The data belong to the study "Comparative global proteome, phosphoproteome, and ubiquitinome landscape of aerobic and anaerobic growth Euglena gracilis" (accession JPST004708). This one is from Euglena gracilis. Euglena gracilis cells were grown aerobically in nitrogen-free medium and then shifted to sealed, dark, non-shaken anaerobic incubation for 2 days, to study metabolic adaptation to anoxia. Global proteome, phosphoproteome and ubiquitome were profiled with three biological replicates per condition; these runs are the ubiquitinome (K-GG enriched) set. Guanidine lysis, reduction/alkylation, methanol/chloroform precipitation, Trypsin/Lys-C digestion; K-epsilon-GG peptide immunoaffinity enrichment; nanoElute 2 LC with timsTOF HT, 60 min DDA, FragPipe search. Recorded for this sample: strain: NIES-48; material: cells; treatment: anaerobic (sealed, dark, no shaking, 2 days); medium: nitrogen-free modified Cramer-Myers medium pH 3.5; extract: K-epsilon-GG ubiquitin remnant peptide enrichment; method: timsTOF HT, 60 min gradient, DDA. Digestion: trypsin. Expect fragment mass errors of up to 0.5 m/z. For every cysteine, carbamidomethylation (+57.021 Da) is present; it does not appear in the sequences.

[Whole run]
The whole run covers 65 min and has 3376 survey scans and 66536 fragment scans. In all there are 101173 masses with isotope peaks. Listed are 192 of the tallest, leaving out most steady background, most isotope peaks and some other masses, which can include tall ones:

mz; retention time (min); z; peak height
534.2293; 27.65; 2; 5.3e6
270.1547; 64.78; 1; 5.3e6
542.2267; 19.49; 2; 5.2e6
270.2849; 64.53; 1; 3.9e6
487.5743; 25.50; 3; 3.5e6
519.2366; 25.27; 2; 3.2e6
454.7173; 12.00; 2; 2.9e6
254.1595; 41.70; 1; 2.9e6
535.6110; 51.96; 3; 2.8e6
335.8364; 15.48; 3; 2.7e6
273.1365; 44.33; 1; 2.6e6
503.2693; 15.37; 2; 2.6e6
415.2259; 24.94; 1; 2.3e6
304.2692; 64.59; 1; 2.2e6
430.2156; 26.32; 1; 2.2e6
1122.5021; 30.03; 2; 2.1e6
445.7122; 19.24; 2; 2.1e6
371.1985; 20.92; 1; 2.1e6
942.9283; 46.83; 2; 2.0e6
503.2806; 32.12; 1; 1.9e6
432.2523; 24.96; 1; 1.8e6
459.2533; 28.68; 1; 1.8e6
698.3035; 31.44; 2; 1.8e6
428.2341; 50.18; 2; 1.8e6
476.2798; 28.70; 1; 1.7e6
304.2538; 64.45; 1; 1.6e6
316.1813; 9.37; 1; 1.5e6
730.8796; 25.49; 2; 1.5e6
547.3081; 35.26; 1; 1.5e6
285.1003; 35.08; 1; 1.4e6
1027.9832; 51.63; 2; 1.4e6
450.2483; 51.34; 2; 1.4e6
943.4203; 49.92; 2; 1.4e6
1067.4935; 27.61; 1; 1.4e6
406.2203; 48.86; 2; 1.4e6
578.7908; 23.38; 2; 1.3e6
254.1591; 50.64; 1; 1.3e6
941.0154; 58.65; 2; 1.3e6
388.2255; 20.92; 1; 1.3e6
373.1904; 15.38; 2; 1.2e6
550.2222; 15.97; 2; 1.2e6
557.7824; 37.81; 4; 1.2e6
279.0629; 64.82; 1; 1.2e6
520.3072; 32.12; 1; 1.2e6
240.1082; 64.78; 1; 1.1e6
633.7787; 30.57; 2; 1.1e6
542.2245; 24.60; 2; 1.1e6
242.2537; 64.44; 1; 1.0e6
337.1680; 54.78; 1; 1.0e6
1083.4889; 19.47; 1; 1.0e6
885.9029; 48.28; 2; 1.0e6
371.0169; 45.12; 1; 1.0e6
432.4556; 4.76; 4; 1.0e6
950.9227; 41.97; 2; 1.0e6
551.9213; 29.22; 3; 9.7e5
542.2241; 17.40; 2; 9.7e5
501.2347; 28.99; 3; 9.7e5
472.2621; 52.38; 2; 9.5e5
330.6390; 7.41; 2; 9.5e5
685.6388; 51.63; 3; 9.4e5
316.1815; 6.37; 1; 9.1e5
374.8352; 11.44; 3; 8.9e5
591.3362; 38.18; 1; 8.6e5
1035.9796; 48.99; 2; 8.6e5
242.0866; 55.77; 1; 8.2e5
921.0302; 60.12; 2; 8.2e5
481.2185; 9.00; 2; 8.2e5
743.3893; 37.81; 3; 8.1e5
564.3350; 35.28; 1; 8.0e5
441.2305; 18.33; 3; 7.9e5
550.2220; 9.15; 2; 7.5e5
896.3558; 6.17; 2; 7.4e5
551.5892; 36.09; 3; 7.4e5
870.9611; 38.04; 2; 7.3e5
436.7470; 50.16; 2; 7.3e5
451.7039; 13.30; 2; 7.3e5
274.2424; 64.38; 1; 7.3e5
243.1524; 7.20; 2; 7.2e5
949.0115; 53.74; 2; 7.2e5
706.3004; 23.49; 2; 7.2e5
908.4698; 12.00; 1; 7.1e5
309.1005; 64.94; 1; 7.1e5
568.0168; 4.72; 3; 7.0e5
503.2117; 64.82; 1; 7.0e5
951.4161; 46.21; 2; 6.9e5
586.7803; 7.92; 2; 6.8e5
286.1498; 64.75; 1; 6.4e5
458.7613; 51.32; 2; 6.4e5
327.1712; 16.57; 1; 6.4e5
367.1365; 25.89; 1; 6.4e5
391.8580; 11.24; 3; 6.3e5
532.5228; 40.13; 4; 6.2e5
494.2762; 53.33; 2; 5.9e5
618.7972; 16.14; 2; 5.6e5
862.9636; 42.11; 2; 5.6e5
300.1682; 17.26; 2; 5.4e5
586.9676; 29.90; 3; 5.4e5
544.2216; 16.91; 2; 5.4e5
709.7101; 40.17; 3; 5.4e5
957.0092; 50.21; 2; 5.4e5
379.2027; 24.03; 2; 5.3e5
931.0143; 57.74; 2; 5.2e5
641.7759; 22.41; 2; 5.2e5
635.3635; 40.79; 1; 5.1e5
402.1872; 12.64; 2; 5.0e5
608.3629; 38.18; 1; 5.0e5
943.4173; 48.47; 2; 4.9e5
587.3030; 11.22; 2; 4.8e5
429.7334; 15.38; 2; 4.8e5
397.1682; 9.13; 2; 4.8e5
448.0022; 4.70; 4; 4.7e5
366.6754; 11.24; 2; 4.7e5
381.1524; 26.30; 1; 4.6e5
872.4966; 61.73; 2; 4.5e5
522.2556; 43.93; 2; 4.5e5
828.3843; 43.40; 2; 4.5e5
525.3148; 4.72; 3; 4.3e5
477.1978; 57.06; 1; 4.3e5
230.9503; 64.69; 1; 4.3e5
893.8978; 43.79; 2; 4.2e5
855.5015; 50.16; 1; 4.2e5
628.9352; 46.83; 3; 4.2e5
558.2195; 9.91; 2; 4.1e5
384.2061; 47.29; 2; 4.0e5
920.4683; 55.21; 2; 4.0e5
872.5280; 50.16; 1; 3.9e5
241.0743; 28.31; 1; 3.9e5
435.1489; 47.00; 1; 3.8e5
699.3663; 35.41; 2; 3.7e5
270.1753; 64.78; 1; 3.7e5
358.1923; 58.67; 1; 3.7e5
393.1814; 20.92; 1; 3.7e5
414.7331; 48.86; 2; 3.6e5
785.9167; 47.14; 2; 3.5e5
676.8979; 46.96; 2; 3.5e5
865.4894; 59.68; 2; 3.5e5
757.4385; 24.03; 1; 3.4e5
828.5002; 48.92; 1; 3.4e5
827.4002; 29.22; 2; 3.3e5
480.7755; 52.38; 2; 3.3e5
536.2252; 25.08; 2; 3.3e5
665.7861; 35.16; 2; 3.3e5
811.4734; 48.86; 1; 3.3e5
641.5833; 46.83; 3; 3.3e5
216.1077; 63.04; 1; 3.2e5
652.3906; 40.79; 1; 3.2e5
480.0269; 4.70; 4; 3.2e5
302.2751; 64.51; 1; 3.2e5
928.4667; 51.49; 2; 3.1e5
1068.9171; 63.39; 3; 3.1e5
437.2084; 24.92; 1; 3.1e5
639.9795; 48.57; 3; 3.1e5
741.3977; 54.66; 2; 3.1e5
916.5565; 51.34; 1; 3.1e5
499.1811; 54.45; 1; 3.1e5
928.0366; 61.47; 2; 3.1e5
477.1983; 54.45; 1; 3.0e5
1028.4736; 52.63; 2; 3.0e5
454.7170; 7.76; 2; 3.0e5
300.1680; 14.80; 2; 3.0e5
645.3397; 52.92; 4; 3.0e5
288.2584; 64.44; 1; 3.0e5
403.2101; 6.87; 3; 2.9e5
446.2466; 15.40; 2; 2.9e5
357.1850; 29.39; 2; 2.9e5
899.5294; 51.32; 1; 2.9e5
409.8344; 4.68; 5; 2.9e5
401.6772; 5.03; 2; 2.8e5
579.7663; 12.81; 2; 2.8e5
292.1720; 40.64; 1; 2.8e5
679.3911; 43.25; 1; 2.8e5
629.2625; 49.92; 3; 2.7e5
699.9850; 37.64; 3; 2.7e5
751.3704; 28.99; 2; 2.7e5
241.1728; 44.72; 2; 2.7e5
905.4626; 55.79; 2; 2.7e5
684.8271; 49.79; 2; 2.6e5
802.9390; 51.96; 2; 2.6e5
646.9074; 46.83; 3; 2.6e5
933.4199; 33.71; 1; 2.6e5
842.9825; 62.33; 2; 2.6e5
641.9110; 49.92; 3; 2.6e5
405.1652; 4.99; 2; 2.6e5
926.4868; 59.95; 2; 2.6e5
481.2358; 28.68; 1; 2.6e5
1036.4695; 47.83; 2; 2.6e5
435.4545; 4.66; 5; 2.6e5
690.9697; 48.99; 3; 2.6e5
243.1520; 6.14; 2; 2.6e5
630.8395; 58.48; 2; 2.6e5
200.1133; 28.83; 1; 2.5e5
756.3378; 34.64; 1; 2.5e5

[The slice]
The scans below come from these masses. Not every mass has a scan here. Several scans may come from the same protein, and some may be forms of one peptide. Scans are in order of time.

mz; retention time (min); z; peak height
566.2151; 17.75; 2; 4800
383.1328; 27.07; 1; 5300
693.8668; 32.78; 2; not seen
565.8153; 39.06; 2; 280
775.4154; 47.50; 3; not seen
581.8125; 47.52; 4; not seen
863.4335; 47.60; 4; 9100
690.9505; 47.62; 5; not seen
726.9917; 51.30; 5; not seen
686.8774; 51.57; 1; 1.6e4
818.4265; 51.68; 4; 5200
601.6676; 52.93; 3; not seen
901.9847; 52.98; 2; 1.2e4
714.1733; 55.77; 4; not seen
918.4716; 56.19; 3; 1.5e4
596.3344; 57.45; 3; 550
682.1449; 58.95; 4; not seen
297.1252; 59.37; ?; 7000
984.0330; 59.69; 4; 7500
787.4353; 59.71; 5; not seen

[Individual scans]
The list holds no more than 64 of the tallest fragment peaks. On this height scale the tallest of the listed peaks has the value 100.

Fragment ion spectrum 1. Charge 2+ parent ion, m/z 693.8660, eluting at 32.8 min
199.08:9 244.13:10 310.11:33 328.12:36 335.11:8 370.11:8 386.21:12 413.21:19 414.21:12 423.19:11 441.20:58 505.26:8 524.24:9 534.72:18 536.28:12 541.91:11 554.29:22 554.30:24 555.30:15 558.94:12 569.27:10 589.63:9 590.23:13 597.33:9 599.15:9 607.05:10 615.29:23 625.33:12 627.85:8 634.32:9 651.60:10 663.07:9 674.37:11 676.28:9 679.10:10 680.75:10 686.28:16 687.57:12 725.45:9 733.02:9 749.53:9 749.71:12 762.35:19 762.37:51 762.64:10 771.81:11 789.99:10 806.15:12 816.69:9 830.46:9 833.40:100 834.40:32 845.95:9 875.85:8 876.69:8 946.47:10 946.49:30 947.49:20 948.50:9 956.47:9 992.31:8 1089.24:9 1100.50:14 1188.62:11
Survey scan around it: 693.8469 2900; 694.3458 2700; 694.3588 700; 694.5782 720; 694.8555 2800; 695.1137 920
Leading candidate: PTEIIAFNDAAPK, high
Source protein: thioredoxin-dependent peroxiredoxin (prx1, W8VZ53, Euglena gracilis)
Labelled peaks:
244.13  y2
386.21  y4
615.29  y6
762.37  y7
833.40  y8
946.49  y9
1188.62  y11
199.08  b2
328.12  b3
441.20  b4
554.30  b5
625.33  b6
310.11  b3-H2O
423.19  b4-H2O
536.28  b5-H2O
413.21  a4
597.33  a6 or y6-H2O
834.40  y8 M+1
947.49  y9 M+1

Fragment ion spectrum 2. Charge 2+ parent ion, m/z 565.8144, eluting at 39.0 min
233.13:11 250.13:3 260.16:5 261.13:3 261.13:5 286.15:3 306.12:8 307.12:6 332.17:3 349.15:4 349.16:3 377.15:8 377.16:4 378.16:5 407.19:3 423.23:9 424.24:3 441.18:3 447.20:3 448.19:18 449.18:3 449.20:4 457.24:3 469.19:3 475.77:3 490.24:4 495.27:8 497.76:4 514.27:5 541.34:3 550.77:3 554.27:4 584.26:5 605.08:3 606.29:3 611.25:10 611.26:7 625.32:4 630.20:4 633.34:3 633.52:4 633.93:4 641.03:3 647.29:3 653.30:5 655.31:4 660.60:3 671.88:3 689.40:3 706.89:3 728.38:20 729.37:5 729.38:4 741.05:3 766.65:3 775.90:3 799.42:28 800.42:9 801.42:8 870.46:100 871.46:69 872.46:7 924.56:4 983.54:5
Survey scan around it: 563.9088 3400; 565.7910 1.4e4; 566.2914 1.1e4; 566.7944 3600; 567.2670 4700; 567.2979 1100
Leading candidate: FIAAYAAYLK, high
Source protein: 40S small subunit ribosomal protein eS19 (A0A7L5NZT1, Euglena gracilis)
Labelled peaks:
260.16  y2
423.23  y3
728.38  y6
799.42  y7
870.46  y8
983.54  y9
261.13  b2
332.17  b3
233.13  a2
424.24  y3 M+1
729.37  y6 M+1
800.42  y7 M+1

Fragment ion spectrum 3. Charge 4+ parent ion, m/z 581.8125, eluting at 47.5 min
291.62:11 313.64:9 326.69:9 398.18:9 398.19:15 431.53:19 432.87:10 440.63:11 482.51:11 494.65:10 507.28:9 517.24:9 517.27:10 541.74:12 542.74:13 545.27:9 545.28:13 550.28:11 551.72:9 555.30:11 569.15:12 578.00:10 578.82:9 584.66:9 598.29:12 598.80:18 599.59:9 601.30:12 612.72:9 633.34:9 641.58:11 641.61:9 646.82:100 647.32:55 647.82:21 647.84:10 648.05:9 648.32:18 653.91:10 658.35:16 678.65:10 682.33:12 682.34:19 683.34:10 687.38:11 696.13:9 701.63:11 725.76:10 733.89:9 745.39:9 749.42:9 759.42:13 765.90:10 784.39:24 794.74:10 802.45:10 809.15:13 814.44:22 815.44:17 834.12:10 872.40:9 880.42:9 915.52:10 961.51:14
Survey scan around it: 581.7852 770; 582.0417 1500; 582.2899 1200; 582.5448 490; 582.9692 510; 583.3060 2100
Leading candidate: LHFFLVGFAPLTSRGSQQYR, high
Source protein: Tubulin beta chain (TUBB, P12457, Euglena gracilis)
Labelled peaks:
598.29  y10++
646.82  y11++
682.34  y12++
784.39  y14++
834.12  y15++
398.19  b3
545.28  b4
658.35  b5
814.44  b7
961.51  b8

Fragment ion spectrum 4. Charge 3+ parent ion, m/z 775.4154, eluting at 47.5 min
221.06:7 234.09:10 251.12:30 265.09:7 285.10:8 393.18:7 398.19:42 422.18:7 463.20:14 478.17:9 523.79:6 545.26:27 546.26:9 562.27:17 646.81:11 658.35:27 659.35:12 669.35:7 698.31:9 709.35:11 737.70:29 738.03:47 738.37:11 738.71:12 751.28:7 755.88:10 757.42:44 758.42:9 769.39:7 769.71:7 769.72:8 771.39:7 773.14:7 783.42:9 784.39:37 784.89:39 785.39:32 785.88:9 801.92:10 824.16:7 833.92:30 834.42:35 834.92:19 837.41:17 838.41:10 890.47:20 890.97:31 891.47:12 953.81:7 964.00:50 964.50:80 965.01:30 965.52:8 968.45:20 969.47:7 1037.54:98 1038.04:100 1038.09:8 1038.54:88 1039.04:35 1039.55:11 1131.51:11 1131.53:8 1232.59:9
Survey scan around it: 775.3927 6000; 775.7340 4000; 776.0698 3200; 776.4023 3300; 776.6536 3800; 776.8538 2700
The same neutral mass as scan 3, at another charge and at about the same time. The peaks in common include that scan's b3, b4, b5, y11++, y14++ and y15++.
Leading candidate: LHFFLVGFAPLTSRGSQQYR, fairly high
Source protein: Tubulin beta chain (TUBB, P12457, Euglena gracilis)
Labelled peaks:
738.37  y6
646.81  y11++
755.88  y13++
784.39  y14++
834.42  y15++
890.97  y16++
964.50  y17++
1038.04  y18++
738.03  y19+++
251.12  b2
398.19  b3
545.26  b4
658.35  b5
757.42  b6
234.09  y3++ or b2-NH3
769.72  prec-H2O+++
546.26  b4 M+1
659.35  b5 M+1
758.42  b6 M+1

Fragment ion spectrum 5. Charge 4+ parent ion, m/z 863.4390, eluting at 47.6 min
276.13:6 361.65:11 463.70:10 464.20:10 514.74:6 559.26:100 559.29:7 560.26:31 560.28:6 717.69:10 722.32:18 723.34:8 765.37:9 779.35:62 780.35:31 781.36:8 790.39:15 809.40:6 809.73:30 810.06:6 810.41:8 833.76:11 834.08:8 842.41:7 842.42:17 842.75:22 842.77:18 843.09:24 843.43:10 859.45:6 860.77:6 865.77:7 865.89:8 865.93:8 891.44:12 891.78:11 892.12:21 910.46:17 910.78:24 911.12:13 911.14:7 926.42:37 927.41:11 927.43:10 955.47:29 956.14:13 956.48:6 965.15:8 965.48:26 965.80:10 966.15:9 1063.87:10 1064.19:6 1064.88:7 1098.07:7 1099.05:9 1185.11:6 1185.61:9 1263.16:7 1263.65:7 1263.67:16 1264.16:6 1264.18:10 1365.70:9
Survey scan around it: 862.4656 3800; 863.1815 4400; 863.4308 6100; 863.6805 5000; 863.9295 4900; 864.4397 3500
Leading candidate: VYTSRYIGSMVGDVHRTLLYGGVFGYPADTR, fairly high
Source protein: fructose-bisphosphatase (FBP, A3QSS7, Euglena gracilis)
Labelled peaks:
276.13  y2
559.26  y5
722.32  y6
361.65  y6++
779.35  y7
926.42  y8
463.70  y8++
1063.87  y29+++
833.76  b15++
1185.11  b21++
809.73  b22+++
1263.16  b23++
842.75  b23+++
891.78  b24+++
910.78  b25+++
965.15  b26+++
723.34  y6 M+1
780.35  y7 M+1
927.41  y8 M+1

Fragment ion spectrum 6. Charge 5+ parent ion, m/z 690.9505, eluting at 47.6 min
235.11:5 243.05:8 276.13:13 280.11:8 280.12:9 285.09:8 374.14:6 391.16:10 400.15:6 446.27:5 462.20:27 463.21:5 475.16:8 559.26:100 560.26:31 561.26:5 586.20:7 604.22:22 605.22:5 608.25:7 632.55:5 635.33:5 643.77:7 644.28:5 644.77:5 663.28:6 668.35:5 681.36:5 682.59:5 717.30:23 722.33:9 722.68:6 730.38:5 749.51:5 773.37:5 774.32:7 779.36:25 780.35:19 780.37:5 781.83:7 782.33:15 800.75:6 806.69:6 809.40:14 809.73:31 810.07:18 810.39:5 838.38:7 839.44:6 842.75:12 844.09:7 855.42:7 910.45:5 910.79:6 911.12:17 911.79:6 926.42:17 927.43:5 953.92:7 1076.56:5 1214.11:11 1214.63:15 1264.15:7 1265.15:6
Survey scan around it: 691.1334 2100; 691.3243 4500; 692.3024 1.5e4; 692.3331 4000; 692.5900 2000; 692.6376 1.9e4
The same neutral mass as scan 5, in a different charge state and at about the same time. Recurring here: that scan's b22+++, b23+++, y2, y5, y6, y7 and y8.
Leading candidate: VYTSRYIGSMVGDVHRTLLYGGVFGYPADTR, fairly high
Source protein: fructose-bisphosphatase (FBP, A3QSS7, Euglena gracilis)
Labelled peaks:
276.13  y2
391.16  y3
462.20  y4
559.26  y5
280.12  y5++
722.33  y6
779.36  y7
926.42  y8
717.30  b19+++
1214.11  b22++
809.73  b22+++
842.75  b23+++
374.14  y3-NH3
235.11  a2
855.42  a7
463.21  y4 M+1
560.26  y5 M+1
927.43  y8 M+1

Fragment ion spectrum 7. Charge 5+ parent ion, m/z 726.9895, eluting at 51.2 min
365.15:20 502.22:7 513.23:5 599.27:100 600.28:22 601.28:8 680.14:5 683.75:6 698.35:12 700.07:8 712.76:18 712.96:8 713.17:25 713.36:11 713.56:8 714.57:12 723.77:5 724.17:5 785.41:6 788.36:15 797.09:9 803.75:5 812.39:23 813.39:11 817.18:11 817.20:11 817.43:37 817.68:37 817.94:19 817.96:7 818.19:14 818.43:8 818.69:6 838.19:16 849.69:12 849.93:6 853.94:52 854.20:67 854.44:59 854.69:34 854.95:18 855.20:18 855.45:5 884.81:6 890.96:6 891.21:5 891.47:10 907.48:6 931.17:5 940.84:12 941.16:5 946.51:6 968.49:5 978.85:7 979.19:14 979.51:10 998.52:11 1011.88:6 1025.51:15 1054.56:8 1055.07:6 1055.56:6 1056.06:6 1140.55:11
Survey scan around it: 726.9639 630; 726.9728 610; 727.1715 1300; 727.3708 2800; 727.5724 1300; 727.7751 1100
Leading candidate: AFM(+15.99)DTGLARVTTGARIFAVLKGVVDGGVNVPHSMK, fairly high
Source protein: 60S large subunit ribosomal protein uL18 (A0A7L5NT06, Euglena gracilis)
Labelled peaks:
365.15  y3
502.22  y4
599.27  y5
698.35  y6
812.39  y7
968.49  y9
1025.51  y10
513.23  y10++
1140.55  y11
818.43  y24+++
979.51  b9
1054.56  b20++
940.84  b28+++
998.52  b19++ or y29+++
600.28  y5 M+1
813.39  y7 M+1

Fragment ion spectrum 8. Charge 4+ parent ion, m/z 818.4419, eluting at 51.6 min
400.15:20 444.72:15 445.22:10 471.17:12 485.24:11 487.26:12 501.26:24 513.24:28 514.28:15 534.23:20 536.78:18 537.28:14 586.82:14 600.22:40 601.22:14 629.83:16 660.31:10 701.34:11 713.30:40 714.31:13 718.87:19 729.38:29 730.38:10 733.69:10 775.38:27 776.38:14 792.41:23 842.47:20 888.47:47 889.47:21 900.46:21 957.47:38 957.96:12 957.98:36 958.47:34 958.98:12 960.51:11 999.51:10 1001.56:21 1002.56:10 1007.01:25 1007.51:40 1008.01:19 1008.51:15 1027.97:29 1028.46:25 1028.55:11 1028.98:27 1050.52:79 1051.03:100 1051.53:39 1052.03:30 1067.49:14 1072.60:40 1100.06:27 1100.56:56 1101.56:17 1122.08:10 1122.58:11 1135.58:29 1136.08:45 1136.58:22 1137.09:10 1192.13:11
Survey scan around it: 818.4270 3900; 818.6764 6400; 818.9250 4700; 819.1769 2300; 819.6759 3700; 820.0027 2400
Leading candidate: FKEIGAELLAVSVDSQFSHLAWINTPRNK, high
Source protein: thioredoxin-dependent peroxiredoxin (prx1, W8VZ53, Euglena gracilis)
Labelled peaks:
514.28  y4
729.38  y6
842.47  y7
1028.46  y8
792.41  y13++
900.46  y15++
957.47  y16++
1007.51  y17++
1051.03  y18++
1100.56  y19++
1136.08  y20++
1192.13  y21++
775.38  b7
888.47  b8
444.72  b8++
1001.56  b9
1072.60  b10
536.78  b10++
629.83  b12++
1122.58  b21++
501.26  b4-NH3 or b9++
730.38  y6 M+1
776.38  b7 M+1
889.47  b8 M+1
1002.56  b9 M+1

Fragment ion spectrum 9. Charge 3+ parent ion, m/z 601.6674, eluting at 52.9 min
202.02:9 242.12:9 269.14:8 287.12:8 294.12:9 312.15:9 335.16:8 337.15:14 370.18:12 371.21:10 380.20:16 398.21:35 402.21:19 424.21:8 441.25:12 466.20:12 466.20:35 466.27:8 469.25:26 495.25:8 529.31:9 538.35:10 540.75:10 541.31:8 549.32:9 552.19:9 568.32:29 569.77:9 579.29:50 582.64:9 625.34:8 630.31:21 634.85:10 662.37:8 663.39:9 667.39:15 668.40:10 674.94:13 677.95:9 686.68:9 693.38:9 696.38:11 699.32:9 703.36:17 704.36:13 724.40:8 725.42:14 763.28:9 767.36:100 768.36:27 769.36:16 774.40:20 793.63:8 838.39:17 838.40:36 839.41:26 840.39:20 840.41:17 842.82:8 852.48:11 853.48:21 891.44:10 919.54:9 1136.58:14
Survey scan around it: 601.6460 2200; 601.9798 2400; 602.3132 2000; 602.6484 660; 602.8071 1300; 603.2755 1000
Leading candidate: ALNVAVVGAGLAGMITAM(+15.99)K, high
Source protein: Zeta-carotene desaturase, chloroplastic/chromoplastic (crtQ, A0A455R611, Euglena gracilis)
Labelled peaks:
294.12  y2
466.20  y4
579.29  y5
767.36  y7
838.40  y8
540.75  y11++
1136.58  y12
703.36  y15++
469.25  b5
568.32  b6
667.39  b7
724.40  b8
852.48  b10
380.20  b4-H2O
370.18  a4
441.25  a5
696.38  a8
398.21  b4 or b9++
768.36  y7 M+1

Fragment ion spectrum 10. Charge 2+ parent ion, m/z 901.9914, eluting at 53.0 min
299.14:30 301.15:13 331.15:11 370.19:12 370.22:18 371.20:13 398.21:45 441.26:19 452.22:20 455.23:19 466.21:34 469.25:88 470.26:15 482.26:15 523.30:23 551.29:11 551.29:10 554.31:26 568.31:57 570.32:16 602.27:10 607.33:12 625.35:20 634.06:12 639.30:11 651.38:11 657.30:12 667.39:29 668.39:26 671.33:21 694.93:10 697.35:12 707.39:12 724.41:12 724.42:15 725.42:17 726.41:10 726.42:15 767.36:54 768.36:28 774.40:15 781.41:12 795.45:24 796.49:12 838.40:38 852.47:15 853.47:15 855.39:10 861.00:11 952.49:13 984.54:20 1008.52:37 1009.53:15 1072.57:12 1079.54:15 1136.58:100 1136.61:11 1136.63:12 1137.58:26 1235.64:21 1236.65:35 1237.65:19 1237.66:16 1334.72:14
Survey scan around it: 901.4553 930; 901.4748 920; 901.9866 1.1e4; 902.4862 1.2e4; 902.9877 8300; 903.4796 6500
Same neutral mass as scan 9, at another charge and at about the same time. Recurring here: that scan's b6, b7, b8, b10, y4, y7, y8 and y12.
Leading candidate: ALNVAVVGAGLAGMITAM(+15.99)K, low or ALNVAVVGAGLAGM(+15.99)ITAMK, low
Source protein: Zeta-carotene desaturase, chloroplastic/chromoplastic (crtQ, A0A455R611, Euglena gracilis)
Labelled peaks for the leading candidate:
466.21  y4
767.36  y7
838.40  y8
1008.52  y10
1079.54  y11
1136.58  y12
1235.64  y13
1334.72  y14
299.14  b3
398.21  b4
469.25  b5
568.31  b6
667.39  b7
724.42  b8
795.45  b9
852.47  b10
452.22  b5-NH3
551.29  b6-NH3
707.39  b8-NH3
370.22  a4
441.26  a5
639.30  a7
470.26  b5 M+1
768.36  y7 M+1
796.49  b9 M+1
1009.53  y10 M+1

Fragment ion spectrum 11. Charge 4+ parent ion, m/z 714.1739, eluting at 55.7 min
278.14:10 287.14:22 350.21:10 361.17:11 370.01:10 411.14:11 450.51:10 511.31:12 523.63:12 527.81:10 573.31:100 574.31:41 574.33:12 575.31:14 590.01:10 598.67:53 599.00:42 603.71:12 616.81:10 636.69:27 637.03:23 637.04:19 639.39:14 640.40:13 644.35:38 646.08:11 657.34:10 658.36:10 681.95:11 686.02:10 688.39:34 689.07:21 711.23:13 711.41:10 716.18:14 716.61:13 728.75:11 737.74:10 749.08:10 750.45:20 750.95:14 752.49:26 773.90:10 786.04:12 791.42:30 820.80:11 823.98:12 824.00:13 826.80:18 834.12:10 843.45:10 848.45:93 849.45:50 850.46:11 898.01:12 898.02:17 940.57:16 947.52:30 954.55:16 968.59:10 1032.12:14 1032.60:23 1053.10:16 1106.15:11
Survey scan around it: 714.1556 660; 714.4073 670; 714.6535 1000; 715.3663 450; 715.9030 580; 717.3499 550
Leading candidate: KLAVNLIPFPRLHFFLVGFAPLTSR, high
Source protein: Tubulin beta chain (TUBB, P12457, Euglena gracilis)
Labelled peaks:
573.31  y5
287.14  y5++
644.35  y6
791.42  y7
848.45  y8
947.52  y9
639.39  b6
752.49  b7
681.95  b12++
750.45  b13++
824.00  b14++
898.02  b15++
598.67  b15+++
954.55  b16++
1032.60  b18++
688.39  b18+++
1106.15  b19++
968.59  a9
574.31  y5 M+1

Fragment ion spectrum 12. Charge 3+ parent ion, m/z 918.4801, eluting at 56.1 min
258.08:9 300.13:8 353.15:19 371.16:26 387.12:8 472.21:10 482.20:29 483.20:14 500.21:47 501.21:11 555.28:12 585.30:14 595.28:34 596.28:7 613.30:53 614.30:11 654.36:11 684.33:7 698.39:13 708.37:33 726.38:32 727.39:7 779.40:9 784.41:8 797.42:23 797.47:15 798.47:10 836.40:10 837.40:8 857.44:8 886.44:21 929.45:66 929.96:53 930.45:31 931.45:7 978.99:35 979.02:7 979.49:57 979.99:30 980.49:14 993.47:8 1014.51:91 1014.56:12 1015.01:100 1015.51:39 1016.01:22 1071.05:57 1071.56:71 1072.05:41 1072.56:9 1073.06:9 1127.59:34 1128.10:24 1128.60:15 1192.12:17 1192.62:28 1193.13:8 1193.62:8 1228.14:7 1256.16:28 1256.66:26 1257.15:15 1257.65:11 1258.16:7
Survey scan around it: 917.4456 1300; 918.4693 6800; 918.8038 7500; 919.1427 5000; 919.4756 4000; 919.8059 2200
Leading candidate: EIGAELLAVSVDSQFSHLAWINTPR, fairly high
Source protein: thioredoxin-dependent peroxiredoxin (prx1, W8VZ53, Euglena gracilis)
Labelled peaks:
857.44  y7
836.40  y14++
886.44  y15++
929.45  y16++
979.49  y17++
1015.01  y18++
1071.56  y19++
1127.59  y20++
1192.62  y21++
1256.16  y23++
300.13  b3
371.16  b4
500.21  b5
613.30  b6
726.38  b7
797.42  b8
353.15  b4-H2O
482.20  b5-H2O
595.28  b6-H2O
708.37  b7-H2O
472.21  a5
501.21  b5 M+1
596.28  b6-H2O M+1
614.30  b6 M+1
727.39  b7 M+1

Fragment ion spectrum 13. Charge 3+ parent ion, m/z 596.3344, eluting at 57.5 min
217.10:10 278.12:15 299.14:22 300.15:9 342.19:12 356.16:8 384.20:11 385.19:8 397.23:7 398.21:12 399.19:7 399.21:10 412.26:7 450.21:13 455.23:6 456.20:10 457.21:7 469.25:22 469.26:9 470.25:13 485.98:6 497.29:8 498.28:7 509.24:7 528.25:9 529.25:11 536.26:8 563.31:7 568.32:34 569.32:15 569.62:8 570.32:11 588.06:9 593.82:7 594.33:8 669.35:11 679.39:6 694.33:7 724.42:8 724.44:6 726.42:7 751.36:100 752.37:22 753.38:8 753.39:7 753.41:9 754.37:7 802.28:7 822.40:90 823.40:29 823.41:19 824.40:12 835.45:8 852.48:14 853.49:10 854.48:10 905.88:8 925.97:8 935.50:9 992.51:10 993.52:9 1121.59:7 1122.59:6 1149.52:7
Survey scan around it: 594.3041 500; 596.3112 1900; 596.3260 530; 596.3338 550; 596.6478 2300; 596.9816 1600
Against scan 9, this peptide measures about 16.00 Da lighter. Shared peaks include scan 9's b5, b6, b8 and b10. Shifted by that mass: scan 9's y2 to 278.12, y4 to 450.21, y5 to 563.31, y7 to 751.36, y8 to 822.40.
Leading candidate: ALNVAVVGAGLAGMITAMK, high
Source protein: Zeta-carotene desaturase, chloroplastic/chromoplastic (crtQ, A0A455R611, Euglena gracilis)
Labelled peaks:
278.12  y2
450.21  y4
563.31  y5
694.33  y6
751.36  y7
822.40  y8
935.50  y9
992.51  y10
299.14  b3
398.21  b4
469.25  b5
568.32  b6
724.42  b8
852.48  b10
669.35  b15++
835.45  b10-NH3
569.32  b6 M+1
752.37  y7 M+1
823.40  y8 M+1
853.49  b10 M+1

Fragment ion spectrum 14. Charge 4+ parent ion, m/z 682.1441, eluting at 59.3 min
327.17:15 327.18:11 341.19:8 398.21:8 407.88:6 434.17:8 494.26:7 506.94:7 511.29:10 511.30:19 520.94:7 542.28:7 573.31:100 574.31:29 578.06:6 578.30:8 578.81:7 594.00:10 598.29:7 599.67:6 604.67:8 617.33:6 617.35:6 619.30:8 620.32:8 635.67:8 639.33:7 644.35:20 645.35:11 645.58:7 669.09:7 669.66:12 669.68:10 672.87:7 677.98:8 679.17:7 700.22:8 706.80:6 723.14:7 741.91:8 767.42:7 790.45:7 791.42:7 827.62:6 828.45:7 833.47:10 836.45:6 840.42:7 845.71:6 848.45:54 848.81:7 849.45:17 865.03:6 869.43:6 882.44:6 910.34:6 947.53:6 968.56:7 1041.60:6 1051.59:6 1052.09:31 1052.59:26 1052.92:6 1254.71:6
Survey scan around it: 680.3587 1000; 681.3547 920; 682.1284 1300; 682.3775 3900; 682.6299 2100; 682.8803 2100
Relative to scan 11, this peptide measures about 128.12 Da lighter. Shared peaks include that scan's y5, y6, y7 and y8. Shifted by that mass, divided by the ion's charge: that scan's b6 to 511.30 (b5 here), b15++ to 833.47 (b14++ here), b19++ to 1041.60 (b18++ here).
Leading candidate: LAVNLIPFPRLHFFLVGFAPLTSR, high
Source protein: Tubulin beta chain (TUBB, P12457, Euglena gracilis)
Labelled peaks:
573.31  y5
644.35  y6
791.42  y7
848.45  y8
1051.59  y18++
398.21  b4
511.30  b5
833.47  b14++
594.00  b15+++
1041.60  b18++
494.26  b5-NH3
574.31  y5 M+1
645.35  y6 M+1

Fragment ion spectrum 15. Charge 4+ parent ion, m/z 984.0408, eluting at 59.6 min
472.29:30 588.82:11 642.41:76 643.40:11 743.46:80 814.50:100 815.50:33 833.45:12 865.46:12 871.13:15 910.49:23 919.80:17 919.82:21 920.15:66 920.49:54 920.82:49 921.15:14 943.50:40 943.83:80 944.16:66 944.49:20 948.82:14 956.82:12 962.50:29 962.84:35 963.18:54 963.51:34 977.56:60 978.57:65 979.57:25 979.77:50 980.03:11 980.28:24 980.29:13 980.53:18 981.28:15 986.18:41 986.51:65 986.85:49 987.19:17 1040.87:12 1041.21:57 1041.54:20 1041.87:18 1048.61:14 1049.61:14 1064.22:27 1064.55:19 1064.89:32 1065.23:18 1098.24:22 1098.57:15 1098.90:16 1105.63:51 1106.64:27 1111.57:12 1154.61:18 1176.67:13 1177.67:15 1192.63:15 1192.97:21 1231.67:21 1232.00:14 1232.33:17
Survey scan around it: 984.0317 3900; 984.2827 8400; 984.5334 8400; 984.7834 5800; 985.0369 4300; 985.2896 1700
Leading candidate: IQGDVVLAAAYAHELPIHGAVVGLTNFAGAYATGLLLAR, fairly high
Source protein: 60S large subunit ribosomal protein uL18 (A0A7L5NT06, Euglena gracilis)
Labelled peaks:
472.29  y4
642.41  y6
743.46  y7
814.50  y8
977.56  y9
1048.61  y10
1105.63  y11
1176.67  y12
588.82  y12++
978.57  b19++
920.15  b27+++
943.83  b28+++
962.84  b29+++
986.51  b30+++
910.49  a10
1154.61  b12-H2O or b35+++
643.40  y6 M+1
815.50  y8 M+1
1106.64  y11 M+1

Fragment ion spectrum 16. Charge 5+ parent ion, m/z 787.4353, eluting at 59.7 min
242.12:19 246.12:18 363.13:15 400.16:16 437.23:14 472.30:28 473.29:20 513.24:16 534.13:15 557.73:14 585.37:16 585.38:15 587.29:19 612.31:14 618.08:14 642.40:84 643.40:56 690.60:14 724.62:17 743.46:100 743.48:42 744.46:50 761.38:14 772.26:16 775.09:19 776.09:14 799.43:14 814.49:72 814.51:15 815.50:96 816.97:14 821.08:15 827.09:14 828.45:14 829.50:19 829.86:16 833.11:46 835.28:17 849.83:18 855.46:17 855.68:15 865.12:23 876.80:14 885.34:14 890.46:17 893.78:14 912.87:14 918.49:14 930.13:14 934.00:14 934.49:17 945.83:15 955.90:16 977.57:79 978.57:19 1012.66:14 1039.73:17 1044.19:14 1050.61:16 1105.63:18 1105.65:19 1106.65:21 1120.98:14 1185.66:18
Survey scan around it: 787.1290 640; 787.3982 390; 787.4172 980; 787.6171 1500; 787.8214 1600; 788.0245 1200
The same neutral mass as scan 15, at another charge and at about the same time. The peaks in common include scan 15's y4, y6, y7, y8, y9 and y11.
Leading candidate: IQGDVVLAAAYAHELPIHGAVVGLTNFAGAYATGLLLAR, fairly high
Source protein: 60S large subunit ribosomal protein uL18 (A0A7L5NT06, Euglena gracilis)
Labelled peaks:
246.12  y2
472.30  y4
585.37  y5
642.40  y6
743.46  y7
814.49  y8
977.57  y9
1105.65  y11
242.12  b2
513.24  b5
612.31  b6

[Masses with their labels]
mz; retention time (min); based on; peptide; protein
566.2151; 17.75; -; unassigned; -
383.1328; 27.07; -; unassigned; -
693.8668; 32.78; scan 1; PTEIIAFNDAAPK; prx1
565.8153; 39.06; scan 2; FIAAYAAYLK; 40S small subunit ribosomal protein eS19 (A0A7L5NZT1)
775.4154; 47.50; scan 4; LHFFLVGFAPLTSRGSQQYR; TUBB
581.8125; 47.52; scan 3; LHFFLVGFAPLTSRGSQQYR; TUBB
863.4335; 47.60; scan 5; VYTSRYIGSMVGDVHRTLLYGGVFGYPADTR; FBP
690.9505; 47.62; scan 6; VYTSRYIGSMVGDVHRTLLYGGVFGYPADTR; FBP
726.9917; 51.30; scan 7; AFM(+15.99)DTGLARVTTGARIFAVLKGVVDGGVNVPHSMK; 60S large subunit ribosomal protein uL18 (A0A7L5NT06)
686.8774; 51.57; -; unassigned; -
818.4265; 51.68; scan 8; FKEIGAELLAVSVDSQFSHLAWINTPRNK; prx1
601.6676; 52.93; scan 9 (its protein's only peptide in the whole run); ALNVAVVGAGLAGMITAM(+15.99)K; crtQ (rests on one peptide)
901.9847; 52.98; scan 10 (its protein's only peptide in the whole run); ALNVAVVGAGLAGMITAM(+15.99)K (site uncertain); crtQ (rests on one peptide)
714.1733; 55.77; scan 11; KLAVNLIPFPRLHFFLVGFAPLTSR; TUBB
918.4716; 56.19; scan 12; EIGAELLAVSVDSQFSHLAWINTPR; prx1
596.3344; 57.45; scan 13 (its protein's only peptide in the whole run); ALNVAVVGAGLAGMITAMK; crtQ (rests on one peptide)
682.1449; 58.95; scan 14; LAVNLIPFPRLHFFLVGFAPLTSR; TUBB
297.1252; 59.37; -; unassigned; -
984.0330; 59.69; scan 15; IQGDVVLAAAYAHELPIHGAVVGLTNFAGAYATGLLLAR; 60S large subunit ribosomal protein uL18 (A0A7L5NT06)
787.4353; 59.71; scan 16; IQGDVVLAAAYAHELPIHGAVVGLTNFAGAYATGLLLAR; 60S large subunit ribosomal protein uL18 (A0A7L5NT06)

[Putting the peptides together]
- Scans 1, 8 and 12: 3 peptides of thioredoxin-dependent peroxiredoxin (prx1, W8VZ53, Euglena gracilis). These scans cover residues 49-90 of its 195 residues.
- Scans 3, 4, 11 and 14: 3 peptides of Tubulin beta chain (TUBB, P12457, Euglena gracilis). These scans cover residues 249-279 of its 442 residues.
- Scans 7, 15 and 16: 2 peptides of 60S large subunit ribosomal protein uL18 (A0A7L5NT06, Euglena gracilis). These scans cover residues 68-106 and 142-176 of its 260 residues.